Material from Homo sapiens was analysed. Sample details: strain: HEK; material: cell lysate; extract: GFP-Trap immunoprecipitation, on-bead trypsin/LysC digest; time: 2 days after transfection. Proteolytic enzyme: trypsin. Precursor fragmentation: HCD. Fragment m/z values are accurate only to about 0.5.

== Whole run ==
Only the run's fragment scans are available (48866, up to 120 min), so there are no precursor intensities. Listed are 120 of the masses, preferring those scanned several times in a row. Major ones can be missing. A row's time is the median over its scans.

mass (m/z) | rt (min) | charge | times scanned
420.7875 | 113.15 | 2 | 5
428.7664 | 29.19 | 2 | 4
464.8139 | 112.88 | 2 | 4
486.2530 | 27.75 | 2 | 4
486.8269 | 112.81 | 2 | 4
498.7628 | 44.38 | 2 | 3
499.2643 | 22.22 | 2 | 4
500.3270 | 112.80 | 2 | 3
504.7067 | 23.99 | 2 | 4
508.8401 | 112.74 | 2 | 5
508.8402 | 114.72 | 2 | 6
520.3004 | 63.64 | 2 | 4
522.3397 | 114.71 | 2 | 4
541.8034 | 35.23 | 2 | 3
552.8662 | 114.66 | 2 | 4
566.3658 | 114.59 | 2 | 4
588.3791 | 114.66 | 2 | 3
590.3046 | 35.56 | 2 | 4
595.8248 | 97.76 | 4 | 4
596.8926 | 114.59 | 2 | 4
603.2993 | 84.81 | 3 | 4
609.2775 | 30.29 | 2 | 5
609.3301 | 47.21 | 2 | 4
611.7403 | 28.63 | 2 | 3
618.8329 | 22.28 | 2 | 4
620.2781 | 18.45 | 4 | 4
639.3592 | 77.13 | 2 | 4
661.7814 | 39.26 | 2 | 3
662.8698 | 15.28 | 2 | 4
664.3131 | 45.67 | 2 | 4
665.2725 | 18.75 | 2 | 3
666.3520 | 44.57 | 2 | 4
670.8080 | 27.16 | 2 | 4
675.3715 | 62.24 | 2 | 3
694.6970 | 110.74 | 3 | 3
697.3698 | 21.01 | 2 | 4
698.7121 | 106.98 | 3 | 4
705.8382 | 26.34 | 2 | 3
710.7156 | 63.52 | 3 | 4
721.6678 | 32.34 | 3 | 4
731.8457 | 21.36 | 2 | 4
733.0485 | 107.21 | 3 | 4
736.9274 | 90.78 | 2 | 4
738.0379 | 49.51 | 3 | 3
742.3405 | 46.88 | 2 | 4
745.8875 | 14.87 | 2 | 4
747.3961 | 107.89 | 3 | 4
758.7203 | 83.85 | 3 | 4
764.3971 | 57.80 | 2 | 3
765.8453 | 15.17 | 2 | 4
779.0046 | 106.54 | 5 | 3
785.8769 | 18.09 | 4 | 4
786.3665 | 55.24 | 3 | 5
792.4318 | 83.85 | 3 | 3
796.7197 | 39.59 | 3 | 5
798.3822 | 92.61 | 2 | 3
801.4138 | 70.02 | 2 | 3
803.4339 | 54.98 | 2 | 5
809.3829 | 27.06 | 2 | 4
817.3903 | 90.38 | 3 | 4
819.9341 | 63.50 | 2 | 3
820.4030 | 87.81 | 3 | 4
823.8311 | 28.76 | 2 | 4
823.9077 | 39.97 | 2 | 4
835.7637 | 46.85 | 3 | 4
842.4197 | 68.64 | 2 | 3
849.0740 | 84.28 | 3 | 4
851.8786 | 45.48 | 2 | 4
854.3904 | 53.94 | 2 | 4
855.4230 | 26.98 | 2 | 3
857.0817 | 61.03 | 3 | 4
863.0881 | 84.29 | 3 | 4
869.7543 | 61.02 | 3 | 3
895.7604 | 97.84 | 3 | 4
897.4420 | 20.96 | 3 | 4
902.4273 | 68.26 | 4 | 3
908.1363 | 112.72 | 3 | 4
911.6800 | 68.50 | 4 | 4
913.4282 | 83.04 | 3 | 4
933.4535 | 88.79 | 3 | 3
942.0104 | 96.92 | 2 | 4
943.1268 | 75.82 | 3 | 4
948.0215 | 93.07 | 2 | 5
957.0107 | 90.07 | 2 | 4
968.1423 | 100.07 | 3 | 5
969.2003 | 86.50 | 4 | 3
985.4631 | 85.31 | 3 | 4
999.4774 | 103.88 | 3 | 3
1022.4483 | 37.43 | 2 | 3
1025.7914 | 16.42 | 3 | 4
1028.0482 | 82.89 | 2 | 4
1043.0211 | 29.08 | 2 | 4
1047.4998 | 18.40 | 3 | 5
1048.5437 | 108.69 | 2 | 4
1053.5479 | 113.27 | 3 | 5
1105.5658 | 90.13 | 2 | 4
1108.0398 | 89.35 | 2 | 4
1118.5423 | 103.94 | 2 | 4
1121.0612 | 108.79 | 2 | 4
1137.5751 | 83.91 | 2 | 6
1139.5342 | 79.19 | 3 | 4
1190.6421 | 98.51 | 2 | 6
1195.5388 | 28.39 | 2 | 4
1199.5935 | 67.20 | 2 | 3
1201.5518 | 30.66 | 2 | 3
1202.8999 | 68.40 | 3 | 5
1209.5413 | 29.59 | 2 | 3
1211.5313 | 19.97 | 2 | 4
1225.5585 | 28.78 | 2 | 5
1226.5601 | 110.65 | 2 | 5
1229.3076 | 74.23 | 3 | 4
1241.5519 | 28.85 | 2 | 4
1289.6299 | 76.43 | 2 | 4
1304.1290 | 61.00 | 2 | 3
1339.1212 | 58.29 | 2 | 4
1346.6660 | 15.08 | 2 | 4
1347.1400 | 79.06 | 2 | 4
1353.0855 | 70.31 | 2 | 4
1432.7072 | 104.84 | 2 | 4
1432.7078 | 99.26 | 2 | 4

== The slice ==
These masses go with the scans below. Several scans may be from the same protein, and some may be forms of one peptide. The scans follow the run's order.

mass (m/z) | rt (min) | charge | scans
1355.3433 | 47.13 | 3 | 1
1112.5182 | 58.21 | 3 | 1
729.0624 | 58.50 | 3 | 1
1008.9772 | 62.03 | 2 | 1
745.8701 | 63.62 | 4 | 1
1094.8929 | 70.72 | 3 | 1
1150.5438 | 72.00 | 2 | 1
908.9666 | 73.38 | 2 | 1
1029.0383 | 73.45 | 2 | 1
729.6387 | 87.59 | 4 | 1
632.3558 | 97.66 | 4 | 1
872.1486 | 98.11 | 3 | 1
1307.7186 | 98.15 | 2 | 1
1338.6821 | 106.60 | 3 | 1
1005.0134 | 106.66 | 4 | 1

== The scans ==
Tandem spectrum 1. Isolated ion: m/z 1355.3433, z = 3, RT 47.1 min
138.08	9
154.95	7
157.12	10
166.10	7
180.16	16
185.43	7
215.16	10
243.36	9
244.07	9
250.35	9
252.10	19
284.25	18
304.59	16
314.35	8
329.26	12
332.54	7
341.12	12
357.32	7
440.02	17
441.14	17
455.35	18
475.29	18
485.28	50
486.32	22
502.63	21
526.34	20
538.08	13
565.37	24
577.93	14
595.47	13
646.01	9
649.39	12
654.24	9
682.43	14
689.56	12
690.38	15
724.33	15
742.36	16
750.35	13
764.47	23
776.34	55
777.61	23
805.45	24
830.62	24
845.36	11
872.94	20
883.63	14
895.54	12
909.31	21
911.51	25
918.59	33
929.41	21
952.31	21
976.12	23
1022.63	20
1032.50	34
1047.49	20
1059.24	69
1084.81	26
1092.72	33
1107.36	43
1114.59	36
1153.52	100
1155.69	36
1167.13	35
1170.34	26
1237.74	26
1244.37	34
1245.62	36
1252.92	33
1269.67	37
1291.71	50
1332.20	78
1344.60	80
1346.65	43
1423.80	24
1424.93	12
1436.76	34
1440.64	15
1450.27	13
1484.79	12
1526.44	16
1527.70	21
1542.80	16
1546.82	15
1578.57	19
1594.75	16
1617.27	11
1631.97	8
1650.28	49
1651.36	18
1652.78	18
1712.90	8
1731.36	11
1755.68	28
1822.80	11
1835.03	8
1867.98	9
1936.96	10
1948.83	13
Match: RSLSPTYIELMRPVSELIRSRPQPAEEYEDDTER picked at isotope +1 (favoured, 80%); else anything else (outside chance, 20%)
Interpreted peaks:
- y1-H2O+, 157.12
- b2+, 244.07
- a3+, 329.26
- b3+, 357.32
- b12++, 724.33
- y6+, 764.47
- b7+, 805.45
- y22+++, 872.94
- y7-H2O+, 909.31
- y15++, 911.51
- b8+, 918.59
- b9+, 1047.49
- y19++, 1167.13
- b11+ or b22++, 1291.71
- b23-H2O++, 1346.65
- b13-NH3+, 1527.70
- y13+, 1578.57
- b28++, 1650.28
- b15-H2O+, 1712.90

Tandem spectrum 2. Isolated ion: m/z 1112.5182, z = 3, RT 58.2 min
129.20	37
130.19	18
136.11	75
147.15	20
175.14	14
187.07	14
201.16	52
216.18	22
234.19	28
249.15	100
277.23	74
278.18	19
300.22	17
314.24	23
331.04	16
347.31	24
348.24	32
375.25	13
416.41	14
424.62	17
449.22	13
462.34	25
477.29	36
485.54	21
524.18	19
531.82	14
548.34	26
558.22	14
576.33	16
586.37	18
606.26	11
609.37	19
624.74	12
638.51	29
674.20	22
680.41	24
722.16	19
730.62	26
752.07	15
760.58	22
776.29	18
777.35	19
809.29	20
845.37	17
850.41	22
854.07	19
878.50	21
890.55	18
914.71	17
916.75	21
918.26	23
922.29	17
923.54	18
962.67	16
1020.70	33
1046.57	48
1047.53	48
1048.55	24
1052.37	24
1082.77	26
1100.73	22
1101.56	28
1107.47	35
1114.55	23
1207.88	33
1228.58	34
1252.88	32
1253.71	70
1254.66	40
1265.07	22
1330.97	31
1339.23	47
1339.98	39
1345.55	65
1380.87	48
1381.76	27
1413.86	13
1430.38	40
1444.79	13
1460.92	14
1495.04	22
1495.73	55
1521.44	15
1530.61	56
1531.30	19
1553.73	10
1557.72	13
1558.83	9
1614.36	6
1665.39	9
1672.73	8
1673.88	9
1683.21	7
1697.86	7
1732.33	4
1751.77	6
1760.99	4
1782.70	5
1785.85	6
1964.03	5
Match: YLAEVACGDDRKQTIDNSQGAYQEAFDISK (probable, 90%)
Interpreted peaks:
- y1-H2O+, 129.20
- imm(Y), 136.11
- y1+, 147.15
- y2-H2O+, 216.18
- y2+, 234.19
- a2+, 249.15
- b2+, 277.23
- y3+, 347.31
- b3+, 348.24
- a4+, 449.22
- y4+, 462.34
- b4+, 477.29
- a5+, 548.34
- b5+, 576.33
- y10++, 586.37
- y5+, 609.37
- y6+, 680.41
- b14++, 776.29
- y7+, 809.29
- b9+, 922.29
- y28+++, 1020.70
- y9+, 1100.73
- y21++, 1207.88
- y11+, 1228.58
- y22++, 1265.07
- y24++, 1345.55
- y25++, 1380.87
- y26++, 1430.38
- y27++ or b27++, 1495.04
- y28-H2O++, 1521.44
- y28++, 1530.61
- y14+, 1557.72
- y14+ iso1, 1558.83
- y15+, 1672.73
- y15+ iso1, 1673.88
- b16-H2O+, 1760.99
- y16+, 1785.85

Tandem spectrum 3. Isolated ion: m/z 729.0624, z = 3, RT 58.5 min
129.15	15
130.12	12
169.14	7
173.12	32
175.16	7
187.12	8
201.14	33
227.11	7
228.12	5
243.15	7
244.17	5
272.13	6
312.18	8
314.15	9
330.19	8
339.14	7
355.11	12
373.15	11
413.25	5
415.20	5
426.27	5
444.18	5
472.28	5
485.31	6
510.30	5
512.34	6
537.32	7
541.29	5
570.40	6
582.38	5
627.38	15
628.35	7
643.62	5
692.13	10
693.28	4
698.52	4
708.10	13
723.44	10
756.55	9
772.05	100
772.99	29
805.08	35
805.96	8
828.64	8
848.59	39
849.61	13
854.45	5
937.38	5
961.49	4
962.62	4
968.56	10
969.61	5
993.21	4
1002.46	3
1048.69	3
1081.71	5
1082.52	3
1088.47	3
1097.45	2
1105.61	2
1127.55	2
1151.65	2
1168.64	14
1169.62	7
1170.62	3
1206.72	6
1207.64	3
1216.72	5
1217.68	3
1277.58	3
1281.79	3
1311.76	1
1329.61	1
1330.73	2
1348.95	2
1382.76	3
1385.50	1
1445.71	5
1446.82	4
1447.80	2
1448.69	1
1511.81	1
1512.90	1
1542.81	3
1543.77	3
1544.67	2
Match: TVLSELPPAATGSGLATNVCRK (probable, 90%)
Interpreted peaks:
- y1-H2O+, 129.15
- a2+, 173.12
- b2+, 201.14
- b3+, 314.15
- a4+, 373.15
- b5-H2O+, 512.34
- y16++, 772.05
- y17++, 828.64
- y20++, 993.21
- y10+, 1048.69
- y11+, 1105.61
- y13+, 1277.58
- b14+, 1281.79
- y15+, 1445.71
- y15+ iso1, 1446.82
- y16+, 1542.81
- y16+ iso1, 1543.77

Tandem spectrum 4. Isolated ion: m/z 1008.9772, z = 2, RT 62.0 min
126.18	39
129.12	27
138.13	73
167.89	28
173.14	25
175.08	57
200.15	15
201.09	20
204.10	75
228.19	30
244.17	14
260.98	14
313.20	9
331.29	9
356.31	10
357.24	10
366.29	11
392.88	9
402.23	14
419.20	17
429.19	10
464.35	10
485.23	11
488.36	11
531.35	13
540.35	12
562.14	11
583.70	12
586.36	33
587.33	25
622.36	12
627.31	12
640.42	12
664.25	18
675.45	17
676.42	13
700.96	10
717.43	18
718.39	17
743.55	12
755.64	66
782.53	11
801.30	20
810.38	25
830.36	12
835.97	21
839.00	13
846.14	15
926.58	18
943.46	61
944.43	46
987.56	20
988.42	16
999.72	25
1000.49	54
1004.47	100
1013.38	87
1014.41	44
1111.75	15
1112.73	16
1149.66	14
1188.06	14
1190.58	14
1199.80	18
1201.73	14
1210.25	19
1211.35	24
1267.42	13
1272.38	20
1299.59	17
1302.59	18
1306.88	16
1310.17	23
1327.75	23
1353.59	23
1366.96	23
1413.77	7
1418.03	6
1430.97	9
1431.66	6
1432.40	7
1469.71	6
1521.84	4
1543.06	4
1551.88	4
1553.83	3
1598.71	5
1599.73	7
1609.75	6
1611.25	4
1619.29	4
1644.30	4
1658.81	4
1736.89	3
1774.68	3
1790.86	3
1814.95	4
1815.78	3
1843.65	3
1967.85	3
Match: SSAFDRYADAGTVQEMLR (secure, 99%)
Interpreted peaks:
- y1+ or b2+, 175.08
- b3-H2O+, 228.19
- y3-NH3+, 402.23
- y3+, 419.20
- b6+, 664.25
- y13++, 755.64
- b7-NH3+, 810.38
- y9+, 1004.47
- b9+, 1013.38
- b9+ iso1, 1014.41
- y11+, 1190.58
- y12+, 1353.59
- b14+, 1469.71
- b15+, 1598.71
- a17+, 1814.95

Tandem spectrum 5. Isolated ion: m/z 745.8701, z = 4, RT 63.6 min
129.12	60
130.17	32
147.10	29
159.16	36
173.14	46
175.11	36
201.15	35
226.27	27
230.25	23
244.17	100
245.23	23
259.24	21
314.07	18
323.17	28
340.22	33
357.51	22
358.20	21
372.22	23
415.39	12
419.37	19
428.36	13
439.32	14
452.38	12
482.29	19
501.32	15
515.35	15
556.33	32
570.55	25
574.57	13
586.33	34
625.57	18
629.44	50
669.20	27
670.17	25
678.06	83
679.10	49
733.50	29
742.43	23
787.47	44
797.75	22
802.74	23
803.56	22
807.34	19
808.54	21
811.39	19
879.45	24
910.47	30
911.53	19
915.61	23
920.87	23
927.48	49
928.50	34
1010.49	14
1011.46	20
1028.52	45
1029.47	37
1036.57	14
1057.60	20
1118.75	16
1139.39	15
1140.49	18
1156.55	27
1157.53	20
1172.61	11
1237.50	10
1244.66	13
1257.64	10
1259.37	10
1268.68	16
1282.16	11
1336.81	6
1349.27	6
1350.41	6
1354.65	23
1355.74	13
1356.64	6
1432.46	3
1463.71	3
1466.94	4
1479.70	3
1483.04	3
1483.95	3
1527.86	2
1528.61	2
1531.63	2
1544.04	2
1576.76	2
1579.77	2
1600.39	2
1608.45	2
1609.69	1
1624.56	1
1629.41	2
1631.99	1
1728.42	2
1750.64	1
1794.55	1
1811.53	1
Match: QTQPPKGWLEAMEEPTQTGSNLHMLR picked at isotope +1 (secure, 98%)
Interpreted peaks:
- imm(W), 159.16
- y1+, 175.11
- b2+, 230.25
- b3+, 358.20
- y3+, 419.37
- y4+, 556.33
- y11++, 629.44
- y12++, 678.06
- y13-H2O++, 733.50
- y13++, 742.43
- y14++, 807.34
- y8-NH3+, 910.47
- y8-NH3+ iso1, 911.53
- y8+, 927.48
- y8+ iso1, 928.50
- y9-H2O+, 1010.49
- y9-NH3+, 1011.46
- y9+, 1028.52
- y9+ iso1, 1029.47
- b9+, 1036.57
- y10+, 1156.55
- y10+ iso1, 1157.53
- y11+, 1257.64
- y12-H2O+, 1336.81
- y12+, 1354.65
- y12+ iso1, 1355.74
- b13-NH3+, 1479.70

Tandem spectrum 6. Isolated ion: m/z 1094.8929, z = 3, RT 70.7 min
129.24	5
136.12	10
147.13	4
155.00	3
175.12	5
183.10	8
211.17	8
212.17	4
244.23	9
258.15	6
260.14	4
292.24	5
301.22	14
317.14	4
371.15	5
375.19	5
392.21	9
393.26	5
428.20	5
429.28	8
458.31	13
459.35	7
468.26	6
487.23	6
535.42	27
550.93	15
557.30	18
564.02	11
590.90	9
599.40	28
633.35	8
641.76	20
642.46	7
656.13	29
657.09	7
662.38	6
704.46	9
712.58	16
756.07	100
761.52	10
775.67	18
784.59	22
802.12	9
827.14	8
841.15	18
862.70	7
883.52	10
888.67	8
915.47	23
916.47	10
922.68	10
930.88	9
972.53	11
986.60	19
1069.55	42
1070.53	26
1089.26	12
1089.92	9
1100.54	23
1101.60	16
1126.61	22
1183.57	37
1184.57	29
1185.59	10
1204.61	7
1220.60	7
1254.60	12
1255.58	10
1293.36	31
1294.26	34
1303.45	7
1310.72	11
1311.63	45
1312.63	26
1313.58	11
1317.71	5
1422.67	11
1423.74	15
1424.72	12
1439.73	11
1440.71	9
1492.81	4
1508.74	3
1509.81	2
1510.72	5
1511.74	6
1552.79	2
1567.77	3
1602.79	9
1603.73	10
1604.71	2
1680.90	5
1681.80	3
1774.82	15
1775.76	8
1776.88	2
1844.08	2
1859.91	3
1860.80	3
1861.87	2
Match: RKELEQVCNPIISGLYQGAGGPGPGGFGAQGPK (probable, 90%)
Interpreted peaks:
- imm(Y), 136.12
- y1+, 147.13
- y2+, 244.23
- y3+, 301.22
- y4+, 429.28
- y10++, 458.31
- y12++, 535.42
- b9++, 550.93
- y6+, 557.30
- y13++, 564.02
- b10++, 599.40
- b11++ or y16++, 656.13
- y7+, 704.46
- b12++, 712.58
- b13++, 756.07
- y8+, 761.52
- y18++, 802.12
- b15++, 841.15
- b7+, 883.52
- y10+, 915.47
- y10+ iso1, 916.47
- b16++, 922.68
- y21++, 930.88
- y11+, 972.53
- b8+ or b17++, 986.60
- y12+, 1069.55
- y12+ iso1, 1070.53
- precursor-H2O+++, 1089.26
- b9+, 1100.54
- b9+ iso1, 1101.60
- y13+, 1126.61
- y14+, 1183.57
- y15+, 1254.60
- y15+ iso1, 1255.58
- b11+, 1310.72
- y16+, 1311.63
- y16+ iso1, 1312.63
- y17-NH3+, 1422.67
- b12+, 1423.74
- b12+ iso1, 1424.72
- y17+, 1439.73
- y17+ iso1, 1440.71
- b13-H2O+, 1492.81
- b13+, 1510.72
- b14+, 1567.77
- y18+, 1602.79
- y18+ iso1, 1603.73
- b15+, 1680.90
- b15+ iso1, 1681.80
- b16+, 1844.08
- y21+, 1859.91
- y21+ iso1, 1860.80

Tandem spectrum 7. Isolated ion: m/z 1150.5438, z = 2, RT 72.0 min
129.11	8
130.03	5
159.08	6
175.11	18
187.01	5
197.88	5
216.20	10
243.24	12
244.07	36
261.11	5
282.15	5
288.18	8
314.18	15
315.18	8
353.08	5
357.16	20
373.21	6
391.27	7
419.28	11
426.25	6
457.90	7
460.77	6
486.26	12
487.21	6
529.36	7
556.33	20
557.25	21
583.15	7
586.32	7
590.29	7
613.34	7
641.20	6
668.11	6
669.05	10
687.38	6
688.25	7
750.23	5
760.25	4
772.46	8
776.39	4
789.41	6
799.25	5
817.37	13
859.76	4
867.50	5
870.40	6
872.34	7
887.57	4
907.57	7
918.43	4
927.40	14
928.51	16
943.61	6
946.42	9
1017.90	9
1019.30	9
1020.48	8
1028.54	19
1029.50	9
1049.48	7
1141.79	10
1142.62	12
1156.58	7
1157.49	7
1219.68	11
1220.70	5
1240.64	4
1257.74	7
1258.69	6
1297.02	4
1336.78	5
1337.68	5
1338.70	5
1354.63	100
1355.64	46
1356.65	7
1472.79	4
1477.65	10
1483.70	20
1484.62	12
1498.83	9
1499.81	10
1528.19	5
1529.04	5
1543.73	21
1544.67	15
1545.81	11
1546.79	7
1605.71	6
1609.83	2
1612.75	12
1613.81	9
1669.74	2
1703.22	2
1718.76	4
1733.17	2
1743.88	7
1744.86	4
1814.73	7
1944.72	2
Match: GWLEAMEEPTQTGSNLHMLR (secure, 99%)
Interpreted peaks:
- imm(W), 159.08
- y1+, 175.11
- a2+, 216.20
- b2+, 244.07
- y2+, 288.18
- b3+, 357.16
- y3+, 419.28
- b4+, 486.26
- a5+, 529.36
- y4+, 556.33
- b5+, 557.25
- y12-H2O++, 669.05
- b6+, 688.25
- a7+, 789.41
- b7-H2O+, 799.25
- b7+, 817.37
- y7+, 870.40
- a8+, 918.43
- y8+, 927.40
- b8-H2O+, 928.51
- b8+, 946.42
- y9+, 1028.54
- y9+ iso1, 1029.50
- precursor-H2O++, 1141.79
- y10+, 1156.58
- y11-NH3+, 1240.64
- y11+, 1257.74
- y11+ iso1, 1258.69
- y12-H2O+, 1336.78
- y12+, 1354.63
- y12+ iso1, 1355.64
- y13+, 1483.70
- y13+ iso1, 1484.62
- y14+, 1612.75
- y14+ iso1, 1613.81
- y15+, 1743.88

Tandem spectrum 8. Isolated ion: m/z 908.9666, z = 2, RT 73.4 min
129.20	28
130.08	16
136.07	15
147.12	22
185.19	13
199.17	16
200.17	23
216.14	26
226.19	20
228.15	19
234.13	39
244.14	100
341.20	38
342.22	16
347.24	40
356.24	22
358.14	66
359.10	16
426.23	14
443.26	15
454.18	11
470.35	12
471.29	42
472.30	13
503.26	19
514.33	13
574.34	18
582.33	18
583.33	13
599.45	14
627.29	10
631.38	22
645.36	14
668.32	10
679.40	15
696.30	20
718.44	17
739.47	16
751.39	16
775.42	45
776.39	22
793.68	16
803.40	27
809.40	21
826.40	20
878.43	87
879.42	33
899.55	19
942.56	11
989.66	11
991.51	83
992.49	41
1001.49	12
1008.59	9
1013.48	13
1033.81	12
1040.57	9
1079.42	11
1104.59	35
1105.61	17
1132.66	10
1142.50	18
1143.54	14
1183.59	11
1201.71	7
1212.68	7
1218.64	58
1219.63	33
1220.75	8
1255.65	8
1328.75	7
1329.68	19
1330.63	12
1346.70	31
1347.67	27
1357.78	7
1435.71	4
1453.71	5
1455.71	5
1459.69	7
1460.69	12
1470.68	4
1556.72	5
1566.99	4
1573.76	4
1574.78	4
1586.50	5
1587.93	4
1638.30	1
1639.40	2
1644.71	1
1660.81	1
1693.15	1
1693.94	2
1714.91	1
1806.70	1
Match: NENLQNLLCGSGAGVISK (probable, 90%)
Interpreted peaks:
- y1+, 147.12
- a2+ or y2-H2O+, 216.14
- b2-H2O+, 226.19
- y2+, 234.13
- b2+, 244.14
- b3-NH3+, 341.20
- y3+, 347.24
- b3+, 358.14
- b3+ iso1, 359.10
- a4+, 443.26
- b4-NH3+, 454.18
- b4+, 471.29
- b4+ iso1, 472.30
- y5+, 503.26
- y6+, 574.34
- b5-NH3+, 582.33
- y7+, 631.38
- b6-NH3+, 696.30
- y8+, 718.44
- y9+, 775.42
- y9+ iso1, 776.39
- b7-NH3+, 809.40
- b7+, 826.40
- y10+, 878.43
- y10+ iso1, 879.42
- y11+, 991.51
- y11+ iso1, 992.49
- y12+, 1104.59
- y12+ iso1, 1105.61
- y13-NH3+, 1201.71
- y13+, 1218.64
- y13+ iso1, 1219.63
- y14-H2O+, 1328.75
- y14-NH3+, 1329.68
- y14-NH3+ iso1, 1330.63
- y14+, 1346.70
- y14+ iso1, 1347.67
- b15-NH3+, 1453.71
- y15+, 1459.69
- b15+, 1470.68
- y16-NH3+, 1556.72
- y16+, 1573.76
- y16+ iso1, 1574.78

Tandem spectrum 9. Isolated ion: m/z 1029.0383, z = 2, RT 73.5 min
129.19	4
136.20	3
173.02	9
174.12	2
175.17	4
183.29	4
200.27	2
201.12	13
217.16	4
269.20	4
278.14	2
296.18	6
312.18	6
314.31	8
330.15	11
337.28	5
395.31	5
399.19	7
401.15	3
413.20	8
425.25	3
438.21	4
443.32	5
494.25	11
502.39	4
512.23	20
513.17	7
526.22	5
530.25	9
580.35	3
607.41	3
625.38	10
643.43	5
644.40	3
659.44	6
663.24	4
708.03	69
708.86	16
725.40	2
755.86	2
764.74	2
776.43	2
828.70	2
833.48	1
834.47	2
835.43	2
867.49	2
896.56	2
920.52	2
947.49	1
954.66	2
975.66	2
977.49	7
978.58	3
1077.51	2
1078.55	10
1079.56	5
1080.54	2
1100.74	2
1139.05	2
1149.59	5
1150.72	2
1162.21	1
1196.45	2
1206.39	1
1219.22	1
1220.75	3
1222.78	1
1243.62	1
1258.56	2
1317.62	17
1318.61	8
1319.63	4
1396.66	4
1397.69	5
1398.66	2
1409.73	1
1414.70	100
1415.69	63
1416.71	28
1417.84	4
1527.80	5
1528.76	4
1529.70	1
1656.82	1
Against scan 3, the neutral mass is about 128.10 Da lighter. Recurring here: scan 3's b2+ and b3+. Shifted by that mass: scan 3's y10+ to 920.52 (y9+ here), y11+ to 977.49 (y10+ here), y13+ to 1149.59 (y12+ here), y15+ to 1317.62 (y14+ here), y16+ to 1414.70 (y15+ here).
Match: TVLSELPPAATGSGLATNVCR (probable, 90%)
Interpreted peaks:
- a2+, 173.02
- y1+, 175.17
- b2+, 201.12
- y2+, 278.14
- b3-H2O+, 296.18
- b3+, 314.31
- b4+, 401.15
- a5+, 502.39
- b5-H2O+, 512.23
- b5-H2O+ iso1, 513.17
- b5+, 530.25
- b6-H2O+, 625.38
- b6+, 643.43
- b6+ iso1, 644.40
- y14++, 659.44
- y6+, 663.24
- y15++, 708.03
- y7+, 776.43
- y8+, 833.48
- y9+, 920.52
- y10+, 977.49
- y11+, 1078.55
- y11+ iso1, 1079.56
- y12+, 1149.59
- y12+ iso1, 1150.72
- y13+, 1220.75
- y14+, 1317.62
- y14+ iso1, 1318.61
- y15-H2O+, 1396.66
- y15-NH3+, 1397.69
- y15-NH3+ iso1, 1398.66
- y15+, 1414.70
- y15+ iso1, 1415.69
- y16+, 1527.80
- y16+ iso1, 1528.76

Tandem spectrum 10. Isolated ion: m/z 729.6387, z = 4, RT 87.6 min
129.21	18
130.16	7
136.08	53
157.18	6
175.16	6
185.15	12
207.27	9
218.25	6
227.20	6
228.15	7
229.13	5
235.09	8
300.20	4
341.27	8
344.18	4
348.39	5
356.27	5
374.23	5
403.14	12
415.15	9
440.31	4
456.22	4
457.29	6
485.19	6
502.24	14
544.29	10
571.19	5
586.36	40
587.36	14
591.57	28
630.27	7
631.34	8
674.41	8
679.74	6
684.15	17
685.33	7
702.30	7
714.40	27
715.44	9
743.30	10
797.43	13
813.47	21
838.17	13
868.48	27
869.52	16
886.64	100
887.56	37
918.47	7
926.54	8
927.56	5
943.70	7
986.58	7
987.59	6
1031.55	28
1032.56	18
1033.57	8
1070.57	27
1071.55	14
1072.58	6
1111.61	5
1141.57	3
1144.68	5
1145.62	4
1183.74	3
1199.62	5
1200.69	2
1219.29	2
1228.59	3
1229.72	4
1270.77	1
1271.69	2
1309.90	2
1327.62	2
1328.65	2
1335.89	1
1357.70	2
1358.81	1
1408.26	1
Match: VKLDDLLAYLPSDDSSLPKDVSPTQAK (secure, 99%)
Interpreted peaks:
- imm(Y), 136.08
- y2+, 218.25
- b2+, 228.15
- b3+, 341.27
- b4+, 456.22
- y5+, 544.29
- b5+, 571.19
- y17+++, 591.57
- y6+, 631.34
- b7+, 797.43
- y16++, 838.17
- b8+, 868.48
- b8+ iso1, 869.52
- y17++, 886.64
- b9+, 1031.55
- b9+ iso1, 1032.56
- y10+, 1070.57
- y10+ iso1, 1071.55
- b10+, 1144.68
- b10+ iso1, 1145.62
- y11+, 1183.74
- y13+, 1357.70
- y13+ iso1, 1358.81

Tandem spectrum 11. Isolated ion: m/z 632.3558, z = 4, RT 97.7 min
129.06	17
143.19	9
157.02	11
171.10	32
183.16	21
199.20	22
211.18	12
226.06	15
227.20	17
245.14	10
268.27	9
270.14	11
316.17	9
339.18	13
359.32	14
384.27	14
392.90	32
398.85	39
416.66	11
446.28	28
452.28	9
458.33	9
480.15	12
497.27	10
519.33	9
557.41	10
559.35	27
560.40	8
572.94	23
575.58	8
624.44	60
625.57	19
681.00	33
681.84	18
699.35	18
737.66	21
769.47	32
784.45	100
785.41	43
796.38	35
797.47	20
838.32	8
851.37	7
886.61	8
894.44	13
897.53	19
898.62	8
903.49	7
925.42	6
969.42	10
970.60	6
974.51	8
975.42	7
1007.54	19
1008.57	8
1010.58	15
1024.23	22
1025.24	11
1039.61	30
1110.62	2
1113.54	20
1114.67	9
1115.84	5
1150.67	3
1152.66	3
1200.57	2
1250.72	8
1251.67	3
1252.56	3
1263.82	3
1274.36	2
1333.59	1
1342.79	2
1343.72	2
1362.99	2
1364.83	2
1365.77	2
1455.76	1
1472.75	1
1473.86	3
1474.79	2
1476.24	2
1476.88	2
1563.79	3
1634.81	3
Match: LGVPLGAFHASLLHCLLPQLSSPR (probable, 90%)
Interpreted peaks:
- a2+, 143.19
- b2+, 171.10
- b3+, 270.14
- y3+, 359.32
- y7++, 392.90
- y4+, 446.28
- b6-H2O+, 519.33
- y10++, 557.41
- y5+, 559.35
- y5+ iso1, 560.40
- y7+, 784.45
- y7+ iso1, 785.41
- y16++, 886.61
- y8+, 897.53
- y8+ iso1, 898.62
- y9+, 1010.58
- y19++, 1024.23
- y10+, 1113.54
- y10+ iso1, 1114.67
- y11+, 1250.72
- y11+ iso1, 1251.67
- y13+, 1476.88
- y14+, 1563.79
- y15+, 1634.81

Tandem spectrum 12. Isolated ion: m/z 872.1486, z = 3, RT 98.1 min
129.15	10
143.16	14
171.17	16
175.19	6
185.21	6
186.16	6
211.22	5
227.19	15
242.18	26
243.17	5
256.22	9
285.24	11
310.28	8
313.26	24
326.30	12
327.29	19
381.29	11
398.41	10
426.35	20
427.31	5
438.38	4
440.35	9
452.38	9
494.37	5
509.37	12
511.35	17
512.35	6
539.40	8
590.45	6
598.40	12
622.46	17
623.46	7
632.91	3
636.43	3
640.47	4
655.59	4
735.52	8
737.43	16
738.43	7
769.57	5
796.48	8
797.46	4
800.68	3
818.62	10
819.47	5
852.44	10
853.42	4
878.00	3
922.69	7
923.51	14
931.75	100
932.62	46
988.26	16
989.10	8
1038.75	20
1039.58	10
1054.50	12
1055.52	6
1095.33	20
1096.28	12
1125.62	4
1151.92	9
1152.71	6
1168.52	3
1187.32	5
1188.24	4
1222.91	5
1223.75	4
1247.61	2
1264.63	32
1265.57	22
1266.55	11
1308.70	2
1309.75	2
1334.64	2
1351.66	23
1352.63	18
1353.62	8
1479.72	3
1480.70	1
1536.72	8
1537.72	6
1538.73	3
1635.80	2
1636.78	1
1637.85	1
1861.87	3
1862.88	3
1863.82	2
Match: AVAALLTIPEVGKSPIMADFSSQIR (secure, 99%)
Interpreted peaks:
- a2+, 143.16
- b2+, 171.17
- y1+, 175.19
- b3+, 242.18
- a4+, 285.24
- b4+, 313.26
- a5+ or y3-H2O+, 398.41
- b5+, 426.35
- b5+ iso1, 427.31
- a6+, 511.35
- b6+, 539.40
- y5+, 590.45
- b7-H2O+, 622.46
- b7-H2O+ iso1, 623.46
- b7+, 640.47
- b8-H2O+, 735.52
- y6+, 737.43
- y6+ iso1, 738.43
- y15++, 818.62
- y7+, 852.44
- y7+ iso1, 853.42
- y17-H2O++, 922.69
- y8+, 923.51
- y17++, 931.75
- y18++, 988.26
- y19++, 1038.75
- y9+, 1054.50
- y9+ iso1, 1055.52
- y20++, 1095.33
- y21++, 1151.92
- y22++, 1187.32
- y23++, 1222.91
- y11-NH3+, 1247.61
- y11+, 1264.63
- y11+ iso1, 1265.57
- y12+, 1351.66
- y12+ iso1, 1352.63
- y13+, 1479.72
- y13+ iso1, 1480.70
- y14+, 1536.72
- y14+ iso1, 1537.72
- y15+, 1635.80
- y15+ iso1, 1636.78
- y17+, 1861.87
- y17+ iso1, 1862.88

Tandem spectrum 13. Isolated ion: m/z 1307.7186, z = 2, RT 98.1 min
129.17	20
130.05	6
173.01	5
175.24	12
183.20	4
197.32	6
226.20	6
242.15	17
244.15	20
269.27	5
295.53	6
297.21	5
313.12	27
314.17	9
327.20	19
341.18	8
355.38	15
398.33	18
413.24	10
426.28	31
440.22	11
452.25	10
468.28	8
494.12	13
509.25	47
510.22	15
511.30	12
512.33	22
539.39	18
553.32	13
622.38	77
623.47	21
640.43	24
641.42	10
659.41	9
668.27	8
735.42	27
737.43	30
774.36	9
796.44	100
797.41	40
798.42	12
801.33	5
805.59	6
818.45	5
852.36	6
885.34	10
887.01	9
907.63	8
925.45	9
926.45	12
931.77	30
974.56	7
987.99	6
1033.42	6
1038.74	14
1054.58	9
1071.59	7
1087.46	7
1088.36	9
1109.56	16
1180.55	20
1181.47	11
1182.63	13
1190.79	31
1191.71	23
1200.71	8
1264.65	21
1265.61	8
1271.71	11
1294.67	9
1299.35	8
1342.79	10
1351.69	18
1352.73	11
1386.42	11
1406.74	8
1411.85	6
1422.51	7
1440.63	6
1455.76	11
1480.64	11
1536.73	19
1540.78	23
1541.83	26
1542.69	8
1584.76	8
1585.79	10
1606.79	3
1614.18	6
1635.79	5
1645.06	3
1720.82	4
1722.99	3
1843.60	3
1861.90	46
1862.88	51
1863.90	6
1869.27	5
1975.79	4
The same neutral mass as scan 12, in a different charge state and at about the same time. Recurring here: scan 12's y12+, y14+, y15+, y15++, y17+, y17++, y18++ and y19++.
Match: AVAALLTIPEVGKSPIMADFSSQIR (secure, 99%)
Interpreted peaks:
- y1+, 175.24
- b3+, 242.15
- b4+, 313.12
- a5+, 398.33
- b5+, 426.28
- b6+, 539.39
- b7-H2O+, 622.38
- b7-H2O+ iso1, 623.47
- b7+, 640.43
- b7+ iso1, 641.42
- b8-H2O+, 735.42
- y6+, 737.43
- y15++, 818.45
- y7+, 852.36
- y17++, 931.77
- y18++, 987.99
- y19++, 1038.74
- y9+, 1054.58
- y11+, 1264.65
- y11+ iso1, 1265.61
- y12+, 1351.69
- y12+ iso1, 1352.73
- y14+, 1536.73
- y15+, 1635.79
- y17+, 1861.90
- y17+ iso1, 1862.88

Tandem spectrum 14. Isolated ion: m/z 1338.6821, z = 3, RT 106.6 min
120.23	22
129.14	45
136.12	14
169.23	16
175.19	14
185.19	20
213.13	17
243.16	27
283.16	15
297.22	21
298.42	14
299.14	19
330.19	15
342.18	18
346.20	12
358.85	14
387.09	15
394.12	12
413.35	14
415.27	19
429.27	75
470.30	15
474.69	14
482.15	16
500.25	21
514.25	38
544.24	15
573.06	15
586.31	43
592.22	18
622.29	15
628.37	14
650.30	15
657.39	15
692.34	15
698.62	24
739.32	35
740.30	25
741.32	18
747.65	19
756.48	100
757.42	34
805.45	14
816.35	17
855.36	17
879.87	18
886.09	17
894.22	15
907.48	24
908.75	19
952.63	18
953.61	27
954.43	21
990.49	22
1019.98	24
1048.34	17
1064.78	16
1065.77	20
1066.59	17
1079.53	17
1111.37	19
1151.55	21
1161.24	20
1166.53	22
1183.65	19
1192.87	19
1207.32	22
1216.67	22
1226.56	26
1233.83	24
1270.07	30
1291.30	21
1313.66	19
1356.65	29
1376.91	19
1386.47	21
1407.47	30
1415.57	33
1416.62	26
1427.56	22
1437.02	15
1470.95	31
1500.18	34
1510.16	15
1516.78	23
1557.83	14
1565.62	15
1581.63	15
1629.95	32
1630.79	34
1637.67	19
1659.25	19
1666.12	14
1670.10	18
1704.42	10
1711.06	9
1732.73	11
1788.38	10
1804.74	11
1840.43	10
Match: KNPFGLVPVLENSQGQLIYESAITCEYLDEAYPGKK (probable, 90%)
Interpreted peaks:
- imm(F), 120.23
- y1-H2O+, 129.14
- imm(Y), 136.12
- b2+, 243.16
- y4+, 429.27
- b4-NH3+, 470.30
- b5+, 544.24
- y5+ or y10++, 592.22
- b6+, 657.39
- b13++, 698.62
- b7+, 756.48
- b7+ iso1, 757.42
- y8+, 907.48
- b9+, 952.63
- b10+, 1065.77
- b10+ iso1, 1066.59
- y10+, 1183.65
- b24-H2O++, 1291.30
- b26-H2O++, 1407.47
- y12+, 1415.57
- y12+ iso1, 1416.62
- y13+, 1516.78
- y28++, 1581.63
- y29++ or y14+, 1629.95

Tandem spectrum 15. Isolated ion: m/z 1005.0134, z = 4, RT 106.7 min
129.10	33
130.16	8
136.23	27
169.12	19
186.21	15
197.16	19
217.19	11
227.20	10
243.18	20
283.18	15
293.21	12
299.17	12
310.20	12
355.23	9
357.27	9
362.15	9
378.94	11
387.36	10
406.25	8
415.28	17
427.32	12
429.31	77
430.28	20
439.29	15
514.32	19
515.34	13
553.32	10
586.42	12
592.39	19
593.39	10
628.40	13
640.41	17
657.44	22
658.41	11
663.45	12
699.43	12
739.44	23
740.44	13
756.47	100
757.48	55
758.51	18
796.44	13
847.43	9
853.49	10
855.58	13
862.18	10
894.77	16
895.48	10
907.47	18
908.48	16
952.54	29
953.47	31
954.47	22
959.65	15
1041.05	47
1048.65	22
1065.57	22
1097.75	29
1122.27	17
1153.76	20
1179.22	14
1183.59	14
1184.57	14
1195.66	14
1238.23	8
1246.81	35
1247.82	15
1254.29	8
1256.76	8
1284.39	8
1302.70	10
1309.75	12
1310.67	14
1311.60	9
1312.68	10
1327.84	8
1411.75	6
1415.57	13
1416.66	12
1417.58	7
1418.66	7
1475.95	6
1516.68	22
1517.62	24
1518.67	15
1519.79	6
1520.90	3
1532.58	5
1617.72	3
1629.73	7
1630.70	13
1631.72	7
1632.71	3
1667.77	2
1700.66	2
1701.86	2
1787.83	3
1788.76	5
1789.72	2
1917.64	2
Match: KNPFGLVPVLEN[+0.9840]SQGQLIYESAITCEYLDEAYPGKK picked at isotope +2 (uncertain, 50%); else KNPFGLVPVLENSQGQLIYESAITCEYLDEAYPGKK picked at isotope +3 (outside chance, 25%); else KNPFGLVPVLENSQGQ[+0.9840]LIYESAITCEYLDEAYPGKK picked at isotope +2 (outside chance, 10%); else anything else (outside chance, 15%)
Interpreted peaks, assuming the first:
- y1-H2O+, 129.10
- imm(Y), 136.23
- b2+, 243.18
- b7++, 378.94
- b8++, 427.32
- y4+, 429.31
- y4+ iso1, 430.28
- y5+, 592.39
- y5+ iso1, 593.39
- b6-NH3+, 640.41
- b6+, 657.44
- b6+ iso1, 658.41
- y6+, 663.45
- b7-NH3+, 739.44
- b7-NH3+ iso1, 740.44
- b7+, 756.47
- b7+ iso1, 757.48
- b8+, 853.49
- b16++, 855.58
- y8+, 907.47
- b9+, 952.54
- b10-NH3+, 1048.65
- b10+, 1065.57
- y20++, 1153.76
- y10+, 1183.59
- b12+, 1309.75
- y11+, 1312.68
- y12+, 1415.57
- y26++, 1475.95
- y13+, 1516.68
- y13+ iso1, 1517.62
- y27++, 1532.58
- y14+, 1629.73
- y29++, 1630.70
- b30-H2O++, 1667.77
- y16+, 1787.83

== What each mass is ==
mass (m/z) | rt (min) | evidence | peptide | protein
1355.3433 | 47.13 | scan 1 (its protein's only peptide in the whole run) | RSLSPTYIELMRPVSELIRSRPQPAEEYEDDTER picked at isotope +1 (uncertain) | TTN, if the peptide is right (rests on one peptide)
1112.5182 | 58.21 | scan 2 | YLAEVACGDDRKQTIDNSQGAYQEAFDISK | YWHAQ
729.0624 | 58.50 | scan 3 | TVLSELPPAATGSGLATNVCRK | CAND2
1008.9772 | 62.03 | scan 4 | SSAFDRYADAGTVQEMLR | COG1
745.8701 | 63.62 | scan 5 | QTQPPKGWLEAMEEPTQTGSNLHMLR picked at isotope +1 | CAND2
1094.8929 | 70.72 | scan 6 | RKELEQVCNPIISGLYQGAGGPGPGGFGAQGPK | HSPA1A
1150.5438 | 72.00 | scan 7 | GWLEAMEEPTQTGSNLHMLR | CAND2
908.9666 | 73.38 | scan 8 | NENLQNLLCGSGAGVISK | SLC25A19
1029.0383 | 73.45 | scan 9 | TVLSELPPAATGSGLATNVCR | CAND2
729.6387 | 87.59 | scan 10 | VKLDDLLAYLPSDDSSLPKDVSPTQAK | COG1
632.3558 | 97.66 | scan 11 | LGVPLGAFHASLLHCLLPQLSSPR | CAND2
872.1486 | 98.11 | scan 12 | AVAALLTIPEVGKSPIMADFSSQIR | CAND2
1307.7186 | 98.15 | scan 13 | AVAALLTIPEVGKSPIMADFSSQIR | CAND2
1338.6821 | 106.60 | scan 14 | KNPFGLVPVLENSQGQLIYESAITCEYLDEAYPGKK | GSTO1
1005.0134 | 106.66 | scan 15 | KNPFGLVPVLEN[+0.9840]SQGQLIYESAITCEYLDEAYPGKK picked at isotope +2 (uncertain) | GSTO1

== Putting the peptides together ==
- Scans 3, 5, 7, 9, 11, 12 and 13: 6 peptides of Cullin-associated NEDD8-dissociated protein 2 (CAND2, O75155). These scans cover residues 112-133, 165-188, 406-431 and 1184-1208 of its 1236 residues.
- Scans 4 and 10: 2 peptides of Conserved oligomeric Golgi complex subunit 1 (COG1, Q8WTW3). These scans cover residues 527-571 of its 980 residues.